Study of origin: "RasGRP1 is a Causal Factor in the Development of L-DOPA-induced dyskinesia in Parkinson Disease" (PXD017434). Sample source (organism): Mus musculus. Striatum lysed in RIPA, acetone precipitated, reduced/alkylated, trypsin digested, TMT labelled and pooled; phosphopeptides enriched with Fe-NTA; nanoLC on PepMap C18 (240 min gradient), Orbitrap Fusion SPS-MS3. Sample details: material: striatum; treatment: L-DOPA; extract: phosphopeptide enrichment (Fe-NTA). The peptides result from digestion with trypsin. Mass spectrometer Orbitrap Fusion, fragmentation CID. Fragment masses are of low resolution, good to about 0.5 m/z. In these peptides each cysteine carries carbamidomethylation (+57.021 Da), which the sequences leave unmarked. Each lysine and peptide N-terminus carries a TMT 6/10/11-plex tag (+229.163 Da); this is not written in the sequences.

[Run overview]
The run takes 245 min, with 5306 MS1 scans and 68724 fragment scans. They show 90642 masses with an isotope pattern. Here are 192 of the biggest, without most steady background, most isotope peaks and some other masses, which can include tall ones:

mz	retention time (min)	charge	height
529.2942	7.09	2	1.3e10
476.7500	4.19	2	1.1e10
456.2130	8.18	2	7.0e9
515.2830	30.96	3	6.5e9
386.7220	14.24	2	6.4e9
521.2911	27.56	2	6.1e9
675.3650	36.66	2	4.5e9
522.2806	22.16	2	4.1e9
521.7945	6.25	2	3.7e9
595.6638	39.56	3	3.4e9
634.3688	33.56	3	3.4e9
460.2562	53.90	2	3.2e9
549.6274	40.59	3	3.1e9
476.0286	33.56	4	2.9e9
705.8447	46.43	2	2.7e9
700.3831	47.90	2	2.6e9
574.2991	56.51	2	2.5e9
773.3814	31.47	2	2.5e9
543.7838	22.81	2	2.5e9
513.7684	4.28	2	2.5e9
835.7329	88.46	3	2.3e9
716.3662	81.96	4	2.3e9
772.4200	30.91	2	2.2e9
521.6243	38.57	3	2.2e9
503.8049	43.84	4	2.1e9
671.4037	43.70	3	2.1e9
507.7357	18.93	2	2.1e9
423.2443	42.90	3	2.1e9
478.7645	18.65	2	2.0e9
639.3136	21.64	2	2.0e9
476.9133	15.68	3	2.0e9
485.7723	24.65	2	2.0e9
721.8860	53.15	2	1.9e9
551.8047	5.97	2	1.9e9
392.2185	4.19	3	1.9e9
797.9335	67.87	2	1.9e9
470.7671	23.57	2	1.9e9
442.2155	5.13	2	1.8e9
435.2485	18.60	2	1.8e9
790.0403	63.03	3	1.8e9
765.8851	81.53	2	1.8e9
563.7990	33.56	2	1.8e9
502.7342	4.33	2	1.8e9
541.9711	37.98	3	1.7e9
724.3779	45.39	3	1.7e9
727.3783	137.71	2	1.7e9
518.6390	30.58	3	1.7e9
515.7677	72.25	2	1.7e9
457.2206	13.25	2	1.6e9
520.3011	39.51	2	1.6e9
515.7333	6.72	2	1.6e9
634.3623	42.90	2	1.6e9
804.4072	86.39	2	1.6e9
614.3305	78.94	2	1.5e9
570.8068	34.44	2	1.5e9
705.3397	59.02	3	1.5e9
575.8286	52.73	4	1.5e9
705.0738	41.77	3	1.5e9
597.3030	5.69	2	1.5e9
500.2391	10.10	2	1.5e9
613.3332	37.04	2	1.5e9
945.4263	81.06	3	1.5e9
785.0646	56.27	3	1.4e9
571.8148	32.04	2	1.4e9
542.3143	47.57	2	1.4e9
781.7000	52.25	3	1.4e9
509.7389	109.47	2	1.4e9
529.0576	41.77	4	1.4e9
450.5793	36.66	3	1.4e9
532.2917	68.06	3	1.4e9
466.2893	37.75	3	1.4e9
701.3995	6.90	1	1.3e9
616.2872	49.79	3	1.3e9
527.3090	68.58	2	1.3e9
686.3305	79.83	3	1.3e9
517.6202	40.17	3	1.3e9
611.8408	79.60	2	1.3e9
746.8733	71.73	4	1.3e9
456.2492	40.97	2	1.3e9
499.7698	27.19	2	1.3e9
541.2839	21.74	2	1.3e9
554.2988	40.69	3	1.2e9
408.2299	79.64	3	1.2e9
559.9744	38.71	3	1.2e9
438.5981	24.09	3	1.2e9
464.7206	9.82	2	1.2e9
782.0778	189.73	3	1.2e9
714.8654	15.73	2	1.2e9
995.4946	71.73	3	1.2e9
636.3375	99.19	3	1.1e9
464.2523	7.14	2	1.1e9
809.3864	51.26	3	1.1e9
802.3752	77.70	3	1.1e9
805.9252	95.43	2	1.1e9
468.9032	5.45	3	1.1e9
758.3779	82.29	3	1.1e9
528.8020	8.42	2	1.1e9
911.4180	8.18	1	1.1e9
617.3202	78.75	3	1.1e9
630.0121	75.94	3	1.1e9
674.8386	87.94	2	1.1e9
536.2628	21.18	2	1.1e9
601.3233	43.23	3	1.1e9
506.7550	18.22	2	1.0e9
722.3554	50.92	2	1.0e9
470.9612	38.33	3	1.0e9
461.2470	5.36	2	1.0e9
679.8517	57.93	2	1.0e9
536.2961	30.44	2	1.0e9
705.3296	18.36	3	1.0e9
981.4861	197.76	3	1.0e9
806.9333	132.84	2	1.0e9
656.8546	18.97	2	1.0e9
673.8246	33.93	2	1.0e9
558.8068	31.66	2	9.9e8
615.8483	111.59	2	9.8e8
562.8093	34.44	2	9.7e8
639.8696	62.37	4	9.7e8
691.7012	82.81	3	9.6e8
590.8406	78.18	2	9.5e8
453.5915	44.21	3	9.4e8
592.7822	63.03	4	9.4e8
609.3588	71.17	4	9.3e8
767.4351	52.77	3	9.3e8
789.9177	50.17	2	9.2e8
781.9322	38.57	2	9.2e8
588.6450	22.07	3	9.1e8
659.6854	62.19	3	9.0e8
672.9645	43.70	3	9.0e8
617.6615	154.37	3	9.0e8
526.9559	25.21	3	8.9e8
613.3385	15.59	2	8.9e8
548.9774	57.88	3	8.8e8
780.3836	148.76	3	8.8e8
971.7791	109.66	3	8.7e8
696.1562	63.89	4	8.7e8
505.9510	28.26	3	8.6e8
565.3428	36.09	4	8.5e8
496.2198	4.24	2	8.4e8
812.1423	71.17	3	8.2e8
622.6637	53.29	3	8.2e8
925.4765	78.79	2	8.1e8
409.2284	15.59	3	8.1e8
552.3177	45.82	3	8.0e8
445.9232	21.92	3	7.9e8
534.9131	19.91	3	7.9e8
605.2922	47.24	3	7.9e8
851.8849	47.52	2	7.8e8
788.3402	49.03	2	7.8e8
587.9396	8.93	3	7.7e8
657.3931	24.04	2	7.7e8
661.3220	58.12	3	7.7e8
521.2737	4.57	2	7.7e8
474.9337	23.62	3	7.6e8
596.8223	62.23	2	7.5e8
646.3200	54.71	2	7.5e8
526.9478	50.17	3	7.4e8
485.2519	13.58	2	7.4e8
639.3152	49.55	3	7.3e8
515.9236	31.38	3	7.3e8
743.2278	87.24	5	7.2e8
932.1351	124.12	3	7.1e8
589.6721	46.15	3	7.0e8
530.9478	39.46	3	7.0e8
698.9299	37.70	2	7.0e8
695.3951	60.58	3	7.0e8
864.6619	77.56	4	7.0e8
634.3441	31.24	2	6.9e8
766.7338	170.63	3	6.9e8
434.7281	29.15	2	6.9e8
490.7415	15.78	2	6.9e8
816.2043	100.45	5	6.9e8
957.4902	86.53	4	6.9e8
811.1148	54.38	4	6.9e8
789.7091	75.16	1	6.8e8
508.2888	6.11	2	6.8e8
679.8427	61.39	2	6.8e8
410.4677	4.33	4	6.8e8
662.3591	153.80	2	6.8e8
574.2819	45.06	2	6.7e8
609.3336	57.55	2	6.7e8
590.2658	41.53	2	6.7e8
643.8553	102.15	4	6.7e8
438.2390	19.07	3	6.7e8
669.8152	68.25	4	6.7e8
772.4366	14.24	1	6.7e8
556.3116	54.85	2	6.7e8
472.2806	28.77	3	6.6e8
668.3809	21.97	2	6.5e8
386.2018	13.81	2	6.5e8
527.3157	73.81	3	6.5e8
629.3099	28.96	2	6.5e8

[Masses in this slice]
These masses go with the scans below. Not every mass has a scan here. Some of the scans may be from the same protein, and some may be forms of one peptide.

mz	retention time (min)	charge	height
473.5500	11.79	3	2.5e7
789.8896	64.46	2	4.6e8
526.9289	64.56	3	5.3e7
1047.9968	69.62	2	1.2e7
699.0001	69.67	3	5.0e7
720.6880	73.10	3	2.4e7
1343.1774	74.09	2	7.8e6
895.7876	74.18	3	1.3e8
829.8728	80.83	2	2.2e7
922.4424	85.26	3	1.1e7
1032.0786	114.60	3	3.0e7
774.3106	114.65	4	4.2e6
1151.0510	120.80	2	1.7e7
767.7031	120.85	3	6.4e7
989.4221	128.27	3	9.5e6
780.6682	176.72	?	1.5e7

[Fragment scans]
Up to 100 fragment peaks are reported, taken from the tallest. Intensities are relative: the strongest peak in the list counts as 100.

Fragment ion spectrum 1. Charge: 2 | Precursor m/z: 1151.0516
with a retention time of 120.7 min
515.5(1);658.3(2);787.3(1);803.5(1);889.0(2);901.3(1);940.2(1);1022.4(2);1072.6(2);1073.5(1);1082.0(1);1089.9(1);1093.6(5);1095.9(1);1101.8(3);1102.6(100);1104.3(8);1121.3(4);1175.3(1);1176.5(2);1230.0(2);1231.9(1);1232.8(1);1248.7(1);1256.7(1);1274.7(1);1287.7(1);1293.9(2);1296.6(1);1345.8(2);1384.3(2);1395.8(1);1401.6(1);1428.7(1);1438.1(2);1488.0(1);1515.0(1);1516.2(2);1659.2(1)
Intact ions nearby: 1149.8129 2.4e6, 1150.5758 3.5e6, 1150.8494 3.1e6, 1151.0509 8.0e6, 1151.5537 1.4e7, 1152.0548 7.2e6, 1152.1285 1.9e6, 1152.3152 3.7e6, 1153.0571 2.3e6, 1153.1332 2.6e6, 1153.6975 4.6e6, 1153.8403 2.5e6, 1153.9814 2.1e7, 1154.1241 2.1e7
Peak annotations: none made
Proposed peptide: REES[Phospho]EEGFQIPATITER, 0.90
Source protein: Serine/threonine-protein kinase DCLK1 (Dclk1, Q9JLM8)

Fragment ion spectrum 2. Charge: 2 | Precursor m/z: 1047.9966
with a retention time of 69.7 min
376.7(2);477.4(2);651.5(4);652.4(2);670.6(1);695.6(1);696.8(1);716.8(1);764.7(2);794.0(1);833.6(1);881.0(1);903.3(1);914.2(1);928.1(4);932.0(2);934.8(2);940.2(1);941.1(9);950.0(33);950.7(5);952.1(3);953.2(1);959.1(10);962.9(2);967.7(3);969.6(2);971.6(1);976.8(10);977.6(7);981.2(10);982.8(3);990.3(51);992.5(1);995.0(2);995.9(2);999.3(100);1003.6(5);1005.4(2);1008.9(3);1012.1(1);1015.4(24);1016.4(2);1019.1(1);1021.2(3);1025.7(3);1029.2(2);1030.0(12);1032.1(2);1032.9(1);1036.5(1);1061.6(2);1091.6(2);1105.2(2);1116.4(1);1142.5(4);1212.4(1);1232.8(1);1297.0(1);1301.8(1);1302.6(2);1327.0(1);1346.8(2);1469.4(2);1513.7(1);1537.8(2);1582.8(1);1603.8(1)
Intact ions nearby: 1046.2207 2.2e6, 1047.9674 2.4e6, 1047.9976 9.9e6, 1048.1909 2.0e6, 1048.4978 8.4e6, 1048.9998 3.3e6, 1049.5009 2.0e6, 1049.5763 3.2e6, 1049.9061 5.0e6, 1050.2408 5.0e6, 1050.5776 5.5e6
Peak annotations:
y4: 651.5
y12: 1537.8
y7-NH3: 1015.4
y11-H3PO4: 1302.6
b11-H3PO4: 1346.8
prec-H3PO4^2: 999.3
y4 isotope: 652.4
y7-NH3 isotope: 1016.4
Proposed peptide: ISQHGGS[Phospho]STS[Phospho]LSSTK, 0.35; or ISQHGGS[Phospho]S[Phospho]TSLSSTK, 0.20; or ISQHGGS[Phospho]ST[Phospho]SLSSTK, 0.15; or ISQHGGSS[Phospho]TS[Phospho]LSSTK, 0.10
Same sequence; the site is what is uncertain.
Source protein: Serine/threonine-protein kinase DCLK1 (Dclk1, Q9JLM8)

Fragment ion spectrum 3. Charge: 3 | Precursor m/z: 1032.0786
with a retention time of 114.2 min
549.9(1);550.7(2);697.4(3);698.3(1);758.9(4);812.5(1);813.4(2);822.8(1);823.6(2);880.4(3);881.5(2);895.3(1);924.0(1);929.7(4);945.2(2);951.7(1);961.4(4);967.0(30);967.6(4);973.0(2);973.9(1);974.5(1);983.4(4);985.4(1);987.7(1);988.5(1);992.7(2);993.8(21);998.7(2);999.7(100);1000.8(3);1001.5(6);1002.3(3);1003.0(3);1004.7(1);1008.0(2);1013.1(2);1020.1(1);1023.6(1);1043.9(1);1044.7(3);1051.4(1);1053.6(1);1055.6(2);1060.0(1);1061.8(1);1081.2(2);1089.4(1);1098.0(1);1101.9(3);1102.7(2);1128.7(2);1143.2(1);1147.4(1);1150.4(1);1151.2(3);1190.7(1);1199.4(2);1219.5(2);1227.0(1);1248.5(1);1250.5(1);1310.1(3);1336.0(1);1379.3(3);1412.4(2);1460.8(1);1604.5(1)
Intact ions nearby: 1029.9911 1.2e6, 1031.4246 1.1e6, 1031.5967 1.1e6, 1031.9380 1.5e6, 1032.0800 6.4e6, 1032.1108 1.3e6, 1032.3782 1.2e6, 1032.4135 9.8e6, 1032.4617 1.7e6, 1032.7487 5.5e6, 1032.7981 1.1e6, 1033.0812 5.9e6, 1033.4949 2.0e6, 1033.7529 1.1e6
Peak annotations:
y5: 697.4
y15^2: 998.7
b15^2: 929.7
b16^2: 993.8
b22^2: 1379.3
y14-H2O^2: 961.4
b15-H3PO4^2: 880.4
prec-H3PO4^3: 999.7
y5 isotope: 698.3
Proposed peptide: GLMAGGRPEGQYS[Phospho]EDEDT[Phospho]DTEEYR, 0.85
Source protein: Chaperone Ric-8A (Ric8a, Q3TIR3)

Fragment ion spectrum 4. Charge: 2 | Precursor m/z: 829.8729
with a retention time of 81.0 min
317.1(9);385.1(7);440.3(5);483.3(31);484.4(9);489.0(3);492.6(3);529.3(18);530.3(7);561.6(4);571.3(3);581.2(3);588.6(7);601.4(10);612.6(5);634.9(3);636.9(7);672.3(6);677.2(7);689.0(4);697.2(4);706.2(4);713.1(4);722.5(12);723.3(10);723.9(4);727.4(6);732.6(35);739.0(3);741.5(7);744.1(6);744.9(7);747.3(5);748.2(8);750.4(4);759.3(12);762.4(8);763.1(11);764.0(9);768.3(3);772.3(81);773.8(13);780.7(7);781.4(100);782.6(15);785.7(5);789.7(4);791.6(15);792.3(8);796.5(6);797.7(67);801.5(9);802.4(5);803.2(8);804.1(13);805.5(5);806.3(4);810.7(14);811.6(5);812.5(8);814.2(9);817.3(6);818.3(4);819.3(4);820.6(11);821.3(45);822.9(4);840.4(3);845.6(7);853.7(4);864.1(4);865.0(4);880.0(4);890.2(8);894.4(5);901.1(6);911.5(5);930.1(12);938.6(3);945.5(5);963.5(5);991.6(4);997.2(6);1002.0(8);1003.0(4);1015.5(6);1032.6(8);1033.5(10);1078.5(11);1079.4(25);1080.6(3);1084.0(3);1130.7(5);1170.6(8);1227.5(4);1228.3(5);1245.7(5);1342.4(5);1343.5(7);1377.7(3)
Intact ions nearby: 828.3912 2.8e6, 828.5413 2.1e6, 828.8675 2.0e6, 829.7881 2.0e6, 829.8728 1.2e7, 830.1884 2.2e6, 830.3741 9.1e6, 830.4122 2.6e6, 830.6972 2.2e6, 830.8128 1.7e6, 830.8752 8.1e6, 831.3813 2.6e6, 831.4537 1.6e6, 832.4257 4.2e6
Peak annotations:
y5: 529.3
y7: 797.7
y8: 894.4
y10: 1078.5
y12: 1342.4
b1: 317.1
b3: 581.2
y8-H3PO4: 796.5
b3-H3PO4: 483.3
b5-H2O: 747.3
b7-H2O: 945.5
b8-H3PO4: 1032.6
prec-H2O^2: 821.3
b3-H3PO4 isotope: 484.4
y5 isotope: 530.3
Proposed peptide: SPS[Phospho]PSPTS[Phospho]PGSLR, 0.75; or SPS[Phospho]PS[Phospho]PTSPGSLR, 0.10
Same sequence; the site is what is uncertain.
Source protein: Serine/threonine-protein kinase DCLK1 (Dclk1, Q9JLM8)

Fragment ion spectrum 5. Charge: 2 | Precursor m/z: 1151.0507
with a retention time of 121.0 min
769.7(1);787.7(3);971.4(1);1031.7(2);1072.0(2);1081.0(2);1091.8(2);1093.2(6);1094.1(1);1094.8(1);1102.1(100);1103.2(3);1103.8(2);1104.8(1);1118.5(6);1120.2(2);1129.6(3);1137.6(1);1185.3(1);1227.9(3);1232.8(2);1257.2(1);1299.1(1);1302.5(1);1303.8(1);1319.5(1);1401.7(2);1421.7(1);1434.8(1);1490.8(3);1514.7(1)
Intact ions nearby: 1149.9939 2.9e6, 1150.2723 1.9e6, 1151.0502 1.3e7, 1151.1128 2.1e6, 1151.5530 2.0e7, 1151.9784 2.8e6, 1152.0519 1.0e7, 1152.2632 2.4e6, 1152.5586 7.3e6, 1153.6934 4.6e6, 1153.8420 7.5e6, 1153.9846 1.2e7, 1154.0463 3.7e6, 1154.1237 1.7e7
Peak annotations:
y7: 787.7
y13: 1490.8
prec-H3PO4^2: 1102.1
Proposed peptide: REES[Phospho]EEGFQIPATITER, 0.90
Source protein: Serine/threonine-protein kinase DCLK1 (Dclk1, Q9JLM8)

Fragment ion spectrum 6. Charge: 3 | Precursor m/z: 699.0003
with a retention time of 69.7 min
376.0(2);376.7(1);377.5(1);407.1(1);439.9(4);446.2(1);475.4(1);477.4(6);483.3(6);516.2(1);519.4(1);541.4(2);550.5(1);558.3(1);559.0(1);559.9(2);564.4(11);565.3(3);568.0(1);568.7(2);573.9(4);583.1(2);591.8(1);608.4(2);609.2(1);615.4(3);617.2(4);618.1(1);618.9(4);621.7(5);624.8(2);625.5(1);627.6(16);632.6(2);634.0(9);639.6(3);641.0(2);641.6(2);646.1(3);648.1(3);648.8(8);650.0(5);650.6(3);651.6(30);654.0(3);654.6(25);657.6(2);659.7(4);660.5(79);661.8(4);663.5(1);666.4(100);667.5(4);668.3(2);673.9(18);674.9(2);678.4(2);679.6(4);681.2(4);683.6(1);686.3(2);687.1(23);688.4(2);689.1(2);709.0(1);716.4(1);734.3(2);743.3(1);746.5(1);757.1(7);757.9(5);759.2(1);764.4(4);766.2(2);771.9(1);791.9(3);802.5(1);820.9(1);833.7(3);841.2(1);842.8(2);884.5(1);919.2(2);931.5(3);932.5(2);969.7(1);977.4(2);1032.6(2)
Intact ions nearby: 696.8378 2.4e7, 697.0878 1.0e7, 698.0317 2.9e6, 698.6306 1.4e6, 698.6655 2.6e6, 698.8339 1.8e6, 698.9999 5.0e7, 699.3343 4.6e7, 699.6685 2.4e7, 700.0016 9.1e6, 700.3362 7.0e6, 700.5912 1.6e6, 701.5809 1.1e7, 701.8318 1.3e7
Peak annotations:
y2: 477.4
y3: 564.4
y4: 651.6
y5: 764.4
y6: 931.5
b7-H3PO4^2: 439.9
b8-H3PO4^2: 483.3
b11-H3PO4^2: 673.9
y3 isotope: 565.3
y6 isotope: 932.5
Proposed peptide: ISQHGGS[Phospho]STS[Phospho]LSSTK, 0.55; or ISQHGGSS[Phospho]TS[Phospho]LSSTK, 0.15; or ISQHGGS[Phospho]ST[Phospho]SLSSTK, 0.15; or ISQHGGS[Phospho]S[Phospho]TSLSSTK, 0.05
Same sequence; the site is what is uncertain.
Source protein: Serine/threonine-protein kinase DCLK1 (Dclk1, Q9JLM8)

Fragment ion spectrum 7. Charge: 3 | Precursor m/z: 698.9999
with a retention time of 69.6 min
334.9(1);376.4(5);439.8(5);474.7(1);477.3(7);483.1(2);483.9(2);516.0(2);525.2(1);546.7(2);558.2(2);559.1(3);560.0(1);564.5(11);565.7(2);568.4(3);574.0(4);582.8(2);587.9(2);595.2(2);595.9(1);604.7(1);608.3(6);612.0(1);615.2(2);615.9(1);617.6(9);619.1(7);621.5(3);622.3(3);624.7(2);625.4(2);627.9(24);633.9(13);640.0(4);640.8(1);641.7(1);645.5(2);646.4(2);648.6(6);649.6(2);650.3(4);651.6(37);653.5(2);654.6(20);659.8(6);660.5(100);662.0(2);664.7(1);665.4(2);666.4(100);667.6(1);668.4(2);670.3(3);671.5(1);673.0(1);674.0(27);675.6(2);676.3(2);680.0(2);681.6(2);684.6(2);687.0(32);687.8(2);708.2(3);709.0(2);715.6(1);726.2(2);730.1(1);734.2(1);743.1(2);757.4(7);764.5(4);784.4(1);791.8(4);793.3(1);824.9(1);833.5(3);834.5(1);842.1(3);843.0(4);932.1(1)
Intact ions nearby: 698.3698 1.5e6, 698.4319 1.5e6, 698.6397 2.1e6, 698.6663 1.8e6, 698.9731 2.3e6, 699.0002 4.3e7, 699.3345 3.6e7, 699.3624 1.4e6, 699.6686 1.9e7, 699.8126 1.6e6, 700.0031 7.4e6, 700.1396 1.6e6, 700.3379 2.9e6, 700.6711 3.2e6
Peak annotations:
y1: 376.4
y2: 477.3
y3: 564.5
y4: 651.6
y5: 764.5
b7-H3PO4^2: 439.8
b10-H3PO4^2: 617.6
b11-H3PO4^2: 674.0
y3 isotope: 565.7
Proposed peptide: ISQHGGS[Phospho]STS[Phospho]LSSTK, 0.20; or IS[Phospho]QHGGSSTS[Phospho]LSSTK, 0.15; or ISQHGGS[Phospho]S[Phospho]TSLSSTK, 0.15; or ISQHGGS[Phospho]ST[Phospho]SLSSTK, 0.15
Same sequence; the site is what is uncertain.
Source protein: Serine/threonine-protein kinase DCLK1 (Dclk1, Q9JLM8), if the peptide is right

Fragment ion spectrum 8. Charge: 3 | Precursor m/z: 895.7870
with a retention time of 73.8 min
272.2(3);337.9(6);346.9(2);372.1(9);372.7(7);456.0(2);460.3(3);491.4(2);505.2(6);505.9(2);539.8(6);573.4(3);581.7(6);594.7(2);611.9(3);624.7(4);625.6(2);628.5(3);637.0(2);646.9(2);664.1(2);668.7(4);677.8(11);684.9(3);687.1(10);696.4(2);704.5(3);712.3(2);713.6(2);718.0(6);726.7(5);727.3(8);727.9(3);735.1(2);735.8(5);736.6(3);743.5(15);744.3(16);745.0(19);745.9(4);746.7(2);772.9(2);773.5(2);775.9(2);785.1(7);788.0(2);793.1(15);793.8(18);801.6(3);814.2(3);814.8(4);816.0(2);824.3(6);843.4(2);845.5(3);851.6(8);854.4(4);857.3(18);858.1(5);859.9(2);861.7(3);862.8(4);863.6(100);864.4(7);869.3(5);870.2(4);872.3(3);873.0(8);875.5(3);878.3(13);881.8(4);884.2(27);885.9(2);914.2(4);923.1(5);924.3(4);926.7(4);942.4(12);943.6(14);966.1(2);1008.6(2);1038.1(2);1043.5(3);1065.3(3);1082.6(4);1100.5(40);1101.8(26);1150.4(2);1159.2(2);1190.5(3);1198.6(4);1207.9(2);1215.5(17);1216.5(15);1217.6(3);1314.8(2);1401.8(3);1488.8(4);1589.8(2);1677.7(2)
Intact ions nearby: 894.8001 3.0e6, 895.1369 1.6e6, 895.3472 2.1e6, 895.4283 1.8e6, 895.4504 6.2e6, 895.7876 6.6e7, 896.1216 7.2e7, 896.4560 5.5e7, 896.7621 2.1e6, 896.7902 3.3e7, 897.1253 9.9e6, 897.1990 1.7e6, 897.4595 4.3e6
Peak annotations:
y2: 272.2
y4: 460.3
y5: 573.4
y8: 845.5
y9: 942.4
y10: 1043.5
y11: 1100.5
y12: 1215.5
y13: 1314.8
y14: 1401.8
y15: 1488.8
y15^2: 745.0
b11^2: 793.8
b3-H2O: 743.5
b10-H3PO4^2: 687.1
b12-H3PO4^2: 772.9
b11-H3PO4^2 or b3-NH3: 744.3
prec-H3PO4^3: 863.6
y12 isotope: 1216.5
Proposed peptide: SKSPAST[Phospho]SSVN[Deamidated]GTPGSQLSTPR, 0.85
Source protein: Serine/threonine-protein kinase DCLK1 (Dclk1, Q9JLM8)

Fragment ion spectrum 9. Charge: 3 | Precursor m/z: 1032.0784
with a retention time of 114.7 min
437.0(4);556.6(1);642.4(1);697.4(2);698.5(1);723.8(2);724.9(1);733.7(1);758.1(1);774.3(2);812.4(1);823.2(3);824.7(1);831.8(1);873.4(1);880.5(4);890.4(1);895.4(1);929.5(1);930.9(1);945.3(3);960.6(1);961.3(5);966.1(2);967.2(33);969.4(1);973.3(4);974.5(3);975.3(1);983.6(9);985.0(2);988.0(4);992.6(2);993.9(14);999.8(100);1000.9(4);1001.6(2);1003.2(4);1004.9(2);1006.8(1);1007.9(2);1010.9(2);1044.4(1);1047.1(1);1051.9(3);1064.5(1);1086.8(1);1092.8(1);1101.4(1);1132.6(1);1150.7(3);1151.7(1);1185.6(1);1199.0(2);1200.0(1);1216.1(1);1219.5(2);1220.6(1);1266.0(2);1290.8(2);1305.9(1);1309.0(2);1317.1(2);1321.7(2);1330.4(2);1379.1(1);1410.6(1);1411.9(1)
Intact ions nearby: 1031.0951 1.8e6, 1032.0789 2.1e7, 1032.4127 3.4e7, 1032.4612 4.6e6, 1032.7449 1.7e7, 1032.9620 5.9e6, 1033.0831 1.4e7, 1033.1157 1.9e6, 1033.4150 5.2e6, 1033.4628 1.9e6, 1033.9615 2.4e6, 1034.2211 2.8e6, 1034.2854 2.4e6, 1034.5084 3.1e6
Peak annotations:
y5: 697.4
b7^2: 437.0
b16^2: 993.9
y9-H2O: 1219.5
y14-H2O^2: 961.3
b14-H3PO4^2: 823.2
b15-H3PO4^2: 880.5
b16-H3PO4^2: 945.3
b19-H3PO4^2: 1150.7
b22-H3PO4^2: 1330.4
prec-H3PO4^3: 999.8
y5 isotope: 698.5
y9-H2O isotope: 1220.6
Proposed peptide: GLMAGGRPEGQYS[Phospho]EDEDT[Phospho]DTEEYR, 0.95
Source protein: Chaperone Ric-8A (Ric8a, Q3TIR3)

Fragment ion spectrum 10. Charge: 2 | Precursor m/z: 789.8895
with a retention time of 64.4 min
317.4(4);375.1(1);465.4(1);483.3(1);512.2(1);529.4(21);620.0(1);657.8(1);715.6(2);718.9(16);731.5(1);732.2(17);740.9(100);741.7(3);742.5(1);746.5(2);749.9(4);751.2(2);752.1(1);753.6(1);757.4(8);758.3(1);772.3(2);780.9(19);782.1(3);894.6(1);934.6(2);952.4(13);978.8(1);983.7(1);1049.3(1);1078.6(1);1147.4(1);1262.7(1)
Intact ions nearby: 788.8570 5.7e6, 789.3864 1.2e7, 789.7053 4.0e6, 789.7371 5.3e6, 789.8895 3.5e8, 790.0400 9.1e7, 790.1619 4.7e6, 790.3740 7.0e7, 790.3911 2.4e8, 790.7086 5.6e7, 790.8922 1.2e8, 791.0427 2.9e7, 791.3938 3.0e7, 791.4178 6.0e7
Peak annotations:
y5: 529.4
b1: 317.4
b8-H3PO4: 952.4
prec-H3PO4^2: 740.9
prec-H2O^2: 780.9
Proposed peptide: SPSPSPTS[Phospho]PGSLR, 0.85; or SPSPS[Phospho]PTSPGSLR, 0.05; or SPSPSPT[Phospho]SPGSLR, 0.05
Same sequence; the site is what is uncertain.
Source protein: Serine/threonine-protein kinase DCLK1 (Dclk1, Q9JLM8)

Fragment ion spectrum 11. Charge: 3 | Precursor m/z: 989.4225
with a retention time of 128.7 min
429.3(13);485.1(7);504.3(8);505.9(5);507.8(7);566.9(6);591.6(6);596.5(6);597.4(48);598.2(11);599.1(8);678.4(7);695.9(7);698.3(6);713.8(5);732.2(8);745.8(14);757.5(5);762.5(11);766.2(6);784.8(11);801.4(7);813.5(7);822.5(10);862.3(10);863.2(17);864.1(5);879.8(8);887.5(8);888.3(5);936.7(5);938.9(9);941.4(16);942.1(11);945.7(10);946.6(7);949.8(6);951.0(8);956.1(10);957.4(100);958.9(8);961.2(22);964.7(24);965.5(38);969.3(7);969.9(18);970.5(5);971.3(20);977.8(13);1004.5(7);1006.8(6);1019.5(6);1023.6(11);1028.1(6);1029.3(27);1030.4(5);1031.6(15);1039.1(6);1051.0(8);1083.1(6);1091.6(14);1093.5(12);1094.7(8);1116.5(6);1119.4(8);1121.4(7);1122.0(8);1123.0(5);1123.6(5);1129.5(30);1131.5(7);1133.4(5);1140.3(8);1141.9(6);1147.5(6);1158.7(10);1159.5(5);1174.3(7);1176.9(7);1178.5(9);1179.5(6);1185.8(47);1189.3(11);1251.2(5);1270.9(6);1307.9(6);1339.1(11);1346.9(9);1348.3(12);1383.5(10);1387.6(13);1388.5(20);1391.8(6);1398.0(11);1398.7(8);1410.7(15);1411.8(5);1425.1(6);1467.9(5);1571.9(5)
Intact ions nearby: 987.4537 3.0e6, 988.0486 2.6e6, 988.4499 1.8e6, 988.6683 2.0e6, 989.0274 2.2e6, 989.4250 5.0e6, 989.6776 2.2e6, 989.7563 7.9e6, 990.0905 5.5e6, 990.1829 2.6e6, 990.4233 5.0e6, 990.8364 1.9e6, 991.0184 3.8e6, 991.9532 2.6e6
Peak annotations:
y4: 504.3
y6: 678.4
y8: 862.3
y9: 1029.3
y13^2: 762.5
y20^2: 1185.8
b2: 429.3
b4: 597.4
b9: 1147.5
b15^2: 969.9
b22^2: 1346.9
b9-H2O: 1129.5
b23-H2O^2: 1387.6
b4 isotope: 598.2
y9 isotope: 1030.4
Proposed peptide: AQPAPPELNS[Phospho]ESEDYS[Phospho]PSSSETVR, 0.40; or AQPAPPELNSES[Phospho]EDYS[Phospho]PSSSETVR, 0.30; or AQPAPPELNSESEDY[Phospho]S[Phospho]PSSSETVR, 0.10
Same sequence; the site is what is uncertain.
Source protein: Serine/threonine-protein kinase DCLK1 (Dclk1, Q9JLM8), if the peptide is right

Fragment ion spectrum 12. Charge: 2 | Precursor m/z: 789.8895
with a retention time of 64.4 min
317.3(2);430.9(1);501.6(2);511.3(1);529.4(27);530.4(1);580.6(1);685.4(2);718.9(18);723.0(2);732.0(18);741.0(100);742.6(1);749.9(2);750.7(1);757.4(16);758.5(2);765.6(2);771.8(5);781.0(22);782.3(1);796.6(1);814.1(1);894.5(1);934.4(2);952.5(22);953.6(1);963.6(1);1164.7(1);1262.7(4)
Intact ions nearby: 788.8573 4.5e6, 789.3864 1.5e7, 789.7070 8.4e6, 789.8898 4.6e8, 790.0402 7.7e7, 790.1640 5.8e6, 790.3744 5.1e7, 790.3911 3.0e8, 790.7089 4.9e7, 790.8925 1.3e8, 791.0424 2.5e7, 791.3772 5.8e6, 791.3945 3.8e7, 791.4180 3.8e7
Peak annotations:
y5: 529.4
y12: 1262.7
b1: 317.3
b5: 685.4
y8-H3PO4: 796.6
y12-H3PO4: 1164.7
b6-NH3: 765.6
b8-H3PO4: 952.5
prec-H3PO4^2: 741.0
prec-H2O^2: 781.0
y5 isotope: 530.4
b8-H3PO4 isotope: 953.6
Proposed peptide: SPSPSPTS[Phospho]PGSLR, 0.75; or SPSPSPT[Phospho]SPGSLR, 0.10; or SPSPSPTSPGS[Phospho]LR, 0.05
Same sequence; the site is what is uncertain.
Source protein: Serine/threonine-protein kinase DCLK1 (Dclk1, Q9JLM8)

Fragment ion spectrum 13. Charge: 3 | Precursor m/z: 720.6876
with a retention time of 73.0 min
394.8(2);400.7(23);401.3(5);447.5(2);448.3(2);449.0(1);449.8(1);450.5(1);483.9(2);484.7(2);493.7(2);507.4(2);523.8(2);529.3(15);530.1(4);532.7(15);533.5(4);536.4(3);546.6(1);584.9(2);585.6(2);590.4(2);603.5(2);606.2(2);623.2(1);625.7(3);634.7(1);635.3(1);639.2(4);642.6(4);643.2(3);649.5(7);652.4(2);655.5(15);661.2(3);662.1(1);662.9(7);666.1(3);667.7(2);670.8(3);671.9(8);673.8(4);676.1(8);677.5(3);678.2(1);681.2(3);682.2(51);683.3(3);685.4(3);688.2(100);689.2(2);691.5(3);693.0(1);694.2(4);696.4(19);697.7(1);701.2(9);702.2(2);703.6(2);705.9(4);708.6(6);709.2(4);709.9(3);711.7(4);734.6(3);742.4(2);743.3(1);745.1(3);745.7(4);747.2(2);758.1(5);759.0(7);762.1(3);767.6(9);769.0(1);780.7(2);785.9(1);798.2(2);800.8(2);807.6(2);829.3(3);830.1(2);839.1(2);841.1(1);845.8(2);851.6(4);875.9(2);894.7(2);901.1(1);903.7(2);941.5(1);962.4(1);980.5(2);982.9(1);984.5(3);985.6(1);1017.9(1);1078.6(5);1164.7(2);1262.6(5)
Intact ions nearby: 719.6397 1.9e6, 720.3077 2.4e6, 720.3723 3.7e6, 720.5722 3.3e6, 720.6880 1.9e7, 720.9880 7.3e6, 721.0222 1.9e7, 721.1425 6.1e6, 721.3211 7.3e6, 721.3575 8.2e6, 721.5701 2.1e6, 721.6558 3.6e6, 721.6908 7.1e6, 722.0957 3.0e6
Peak annotations:
y5: 529.3
y6: 696.4
y10: 1078.6
y12: 1262.6
b9^2: 682.2
y10-H3PO4: 980.5
y12-H3PO4: 1164.7
b4-H3PO4^2: 400.7
b11-H3PO4^2: 767.6
prec-H3PO4^3: 688.2
y5 isotope: 530.1
Proposed peptide: SGKS[Phospho]PSPSPTS[Phospho]PGSLR, 0.85; or S[Phospho]GKSPSPSPTS[Phospho]PGSLR, 0.05
Same sequence; the site is what is uncertain.
Source protein: Serine/threonine-protein kinase DCLK1 (Dclk1, Q9JLM8)

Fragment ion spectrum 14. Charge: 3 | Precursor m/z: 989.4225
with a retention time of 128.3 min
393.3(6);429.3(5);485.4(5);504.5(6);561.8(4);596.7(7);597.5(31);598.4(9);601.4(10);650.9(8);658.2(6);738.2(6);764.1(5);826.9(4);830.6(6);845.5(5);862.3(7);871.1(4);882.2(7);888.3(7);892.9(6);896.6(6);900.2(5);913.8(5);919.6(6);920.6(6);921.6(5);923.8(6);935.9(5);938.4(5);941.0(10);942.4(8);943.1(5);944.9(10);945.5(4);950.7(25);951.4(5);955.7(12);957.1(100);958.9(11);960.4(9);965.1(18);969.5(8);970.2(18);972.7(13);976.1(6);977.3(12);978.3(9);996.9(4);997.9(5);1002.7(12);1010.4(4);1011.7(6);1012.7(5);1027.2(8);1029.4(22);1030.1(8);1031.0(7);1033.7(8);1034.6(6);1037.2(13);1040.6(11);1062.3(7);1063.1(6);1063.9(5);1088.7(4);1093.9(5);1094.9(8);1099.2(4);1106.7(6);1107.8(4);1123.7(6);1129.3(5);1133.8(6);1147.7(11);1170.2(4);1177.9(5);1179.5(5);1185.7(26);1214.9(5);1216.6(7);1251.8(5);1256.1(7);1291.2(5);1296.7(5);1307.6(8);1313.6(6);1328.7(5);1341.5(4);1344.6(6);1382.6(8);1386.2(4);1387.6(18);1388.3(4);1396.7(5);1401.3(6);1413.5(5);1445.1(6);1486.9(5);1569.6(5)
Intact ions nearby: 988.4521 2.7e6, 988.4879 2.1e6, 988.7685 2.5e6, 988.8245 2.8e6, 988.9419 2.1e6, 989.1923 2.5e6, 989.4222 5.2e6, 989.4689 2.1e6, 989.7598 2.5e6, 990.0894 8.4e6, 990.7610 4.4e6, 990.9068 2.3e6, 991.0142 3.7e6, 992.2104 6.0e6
Peak annotations:
y4: 504.5
y9: 1029.4
y11: 1307.6
y14^2: 826.9
y20^2: 1185.7
b2: 429.3
b4: 597.5
b8: 1033.7
b9: 1147.7
b15-H2O^2: 960.4
b23-H2O^2: 1387.6
prec-H3PO4^3: 957.1
b4 isotope: 598.4
b8 isotope: 1034.6
Proposed peptide: AQPAPPELNS[Phospho]ESEDYS[Phospho]PSSSETVR, 0.25; or AQPAPPELNSES[Phospho]EDYS[Phospho]PSSSETVR, 0.20; or AQPAPPELNS[Phospho]ESEDYSPSSS[Phospho]ETVR, 0.05; or AQPAPPELNSES[Phospho]EDYSPSSS[Phospho]ETVR, 0.05
Same sequence; the site is what is uncertain.
Source protein: Serine/threonine-protein kinase DCLK1 (Dclk1, Q9JLM8), if the peptide is right

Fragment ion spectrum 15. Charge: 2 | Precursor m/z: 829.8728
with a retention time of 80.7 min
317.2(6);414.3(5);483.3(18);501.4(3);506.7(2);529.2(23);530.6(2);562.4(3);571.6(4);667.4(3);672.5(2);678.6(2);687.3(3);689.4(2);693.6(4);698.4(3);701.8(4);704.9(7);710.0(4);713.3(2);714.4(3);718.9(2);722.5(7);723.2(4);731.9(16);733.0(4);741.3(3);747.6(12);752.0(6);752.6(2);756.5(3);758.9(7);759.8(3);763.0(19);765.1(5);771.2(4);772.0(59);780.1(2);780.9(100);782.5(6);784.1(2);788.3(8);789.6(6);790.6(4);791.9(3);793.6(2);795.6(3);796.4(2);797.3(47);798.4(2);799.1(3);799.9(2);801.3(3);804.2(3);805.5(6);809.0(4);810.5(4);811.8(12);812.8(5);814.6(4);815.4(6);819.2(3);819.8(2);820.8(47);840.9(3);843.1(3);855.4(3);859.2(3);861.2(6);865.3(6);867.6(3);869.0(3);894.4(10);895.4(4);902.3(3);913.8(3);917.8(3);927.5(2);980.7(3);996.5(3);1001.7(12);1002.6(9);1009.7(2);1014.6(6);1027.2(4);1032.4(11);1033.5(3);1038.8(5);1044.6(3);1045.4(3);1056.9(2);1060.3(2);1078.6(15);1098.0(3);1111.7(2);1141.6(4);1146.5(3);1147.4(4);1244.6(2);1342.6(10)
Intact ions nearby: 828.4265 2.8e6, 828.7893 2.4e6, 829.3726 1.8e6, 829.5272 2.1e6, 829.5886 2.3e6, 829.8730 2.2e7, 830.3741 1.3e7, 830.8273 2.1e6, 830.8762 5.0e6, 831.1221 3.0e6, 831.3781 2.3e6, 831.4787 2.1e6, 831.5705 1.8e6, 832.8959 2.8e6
Peak annotations:
y5: 529.2
y7: 797.3
y8: 894.4
y10: 1078.6
y12: 1342.6
b1: 317.2
y11-H3PO4: 1147.4
y12-H3PO4: 1244.6
b3-H3PO4: 483.3
b5-H3PO4: 667.4
b5-H2O: 747.6
b7-H3PO4: 865.3
b8-H3PO4: 1032.4
prec-H3PO4^2: 780.9
prec-H2O^2: 820.8
y7 isotope: 798.4
y8 isotope: 895.4
b8-H3PO4 isotope: 1033.5
Proposed peptide: SPS[Phospho]PSPTS[Phospho]PGSLR, 0.70; or SPSPS[Phospho]PTS[Phospho]PGSLR, 0.25
Same sequence; the site is what is uncertain.
Source protein: Serine/threonine-protein kinase DCLK1 (Dclk1, Q9JLM8)

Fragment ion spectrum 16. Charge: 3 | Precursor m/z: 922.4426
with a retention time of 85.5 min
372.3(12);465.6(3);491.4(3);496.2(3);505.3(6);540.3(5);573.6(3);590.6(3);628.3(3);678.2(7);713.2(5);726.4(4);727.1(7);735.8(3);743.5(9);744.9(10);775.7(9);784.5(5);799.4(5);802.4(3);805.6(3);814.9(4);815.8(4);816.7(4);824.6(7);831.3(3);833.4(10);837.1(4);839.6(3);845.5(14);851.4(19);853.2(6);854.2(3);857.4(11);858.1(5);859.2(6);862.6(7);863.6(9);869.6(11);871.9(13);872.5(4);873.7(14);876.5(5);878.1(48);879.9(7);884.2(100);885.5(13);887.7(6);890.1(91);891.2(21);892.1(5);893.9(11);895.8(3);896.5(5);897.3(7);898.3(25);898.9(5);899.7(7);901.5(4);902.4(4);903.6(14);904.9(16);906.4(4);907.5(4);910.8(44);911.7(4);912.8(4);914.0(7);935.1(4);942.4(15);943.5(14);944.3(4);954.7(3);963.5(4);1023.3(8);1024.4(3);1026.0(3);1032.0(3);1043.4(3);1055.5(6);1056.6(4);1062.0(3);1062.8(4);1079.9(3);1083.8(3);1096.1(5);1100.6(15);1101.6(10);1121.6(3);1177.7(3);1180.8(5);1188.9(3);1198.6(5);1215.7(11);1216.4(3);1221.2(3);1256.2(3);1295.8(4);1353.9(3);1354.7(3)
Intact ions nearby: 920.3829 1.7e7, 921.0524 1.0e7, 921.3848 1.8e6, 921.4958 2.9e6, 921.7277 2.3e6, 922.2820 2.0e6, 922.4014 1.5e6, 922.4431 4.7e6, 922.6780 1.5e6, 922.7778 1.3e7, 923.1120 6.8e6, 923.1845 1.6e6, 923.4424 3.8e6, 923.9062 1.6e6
Relative to scan 8, the neutral mass is about 79.97 Da heavier. The peaks in common include scan 8's y8, y9, y10, y11 and y12. Moved by the same mass, divided by the ion's charge: that scan's b11^2 to 833.4.
Peak annotations:
y8: 845.5
y9: 942.4
y10: 1043.4
y11: 1100.6
y12: 1215.7
b11^2: 833.4
b3-H3PO4: 743.5
b3-H3PO4^2: 372.3
b13-H3PO4^2: 863.6
b13-H2O^2: 903.6
prec-H3PO4^3: 890.1
y11 isotope: 1101.6
Proposed peptide: S[Phospho]KSPASTS[Phospho]SVN[Deamidated]GTPGSQLSTPR, 0.60
Source protein: Serine/threonine-protein kinase DCLK1 (Dclk1, Q9JLM8), if the peptide is right

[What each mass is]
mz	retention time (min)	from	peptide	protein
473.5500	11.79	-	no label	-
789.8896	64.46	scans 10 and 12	SPSPSPTS[Phospho]PGSLR (site uncertain)	Dclk1
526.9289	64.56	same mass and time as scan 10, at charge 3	SPSPSPTS[Phospho]PGSLR (site uncertain)	Dclk1
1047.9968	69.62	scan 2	ISQHGGS[Phospho]STS[Phospho]LSSTK (site uncertain)	Dclk1
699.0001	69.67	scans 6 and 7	ISQHGGS[Phospho]STS[Phospho]LSSTK (site uncertain)	Dclk1
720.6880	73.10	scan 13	SGKS[Phospho]PSPSPTS[Phospho]PGSLR (site uncertain)	Dclk1
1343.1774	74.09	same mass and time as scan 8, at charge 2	SKSPAST[Phospho]SSVN[Deamidated]GTPGSQLSTPR	Dclk1
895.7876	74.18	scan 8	SKSPAST[Phospho]SSVN[Deamidated]GTPGSQLSTPR	Dclk1
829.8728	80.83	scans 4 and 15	SPS[Phospho]PSPTS[Phospho]PGSLR (site uncertain)	Dclk1
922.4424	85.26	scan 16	S[Phospho]KSPASTS[Phospho]SVN[Deamidated]GTPGSQLSTPR (uncertain)	Dclk1, if the peptide is right
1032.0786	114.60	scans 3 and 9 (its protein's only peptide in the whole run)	GLMAGGRPEGQYS[Phospho]EDEDT[Phospho]DTEEYR	Ric8a (rests on one peptide)
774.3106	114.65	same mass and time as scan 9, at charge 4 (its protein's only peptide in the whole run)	GLMAGGRPEGQYS[Phospho]EDEDT[Phospho]DTEEYR	Ric8a (rests on one peptide)
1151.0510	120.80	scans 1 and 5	REES[Phospho]EEGFQIPATITER	Dclk1
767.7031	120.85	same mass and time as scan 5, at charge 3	REES[Phospho]EEGFQIPATITER	Dclk1
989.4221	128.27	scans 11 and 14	AQPAPPELNS[Phospho]ESEDYS[Phospho]PSSSETVR (only a guess)	Dclk1, if the peptide is right
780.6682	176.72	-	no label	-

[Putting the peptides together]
- Scans 1, 2, 4, 5, 6, 8, 10, 12, 13 and 15: 5 peptides of Serine/threonine-protein kinase DCLK1 (Dclk1, Q9JLM8). These scans cover residues 305-342, 346-360 and 389-405 of its 756 residues. Scans 7, 11, 14 and 16 may belong here too.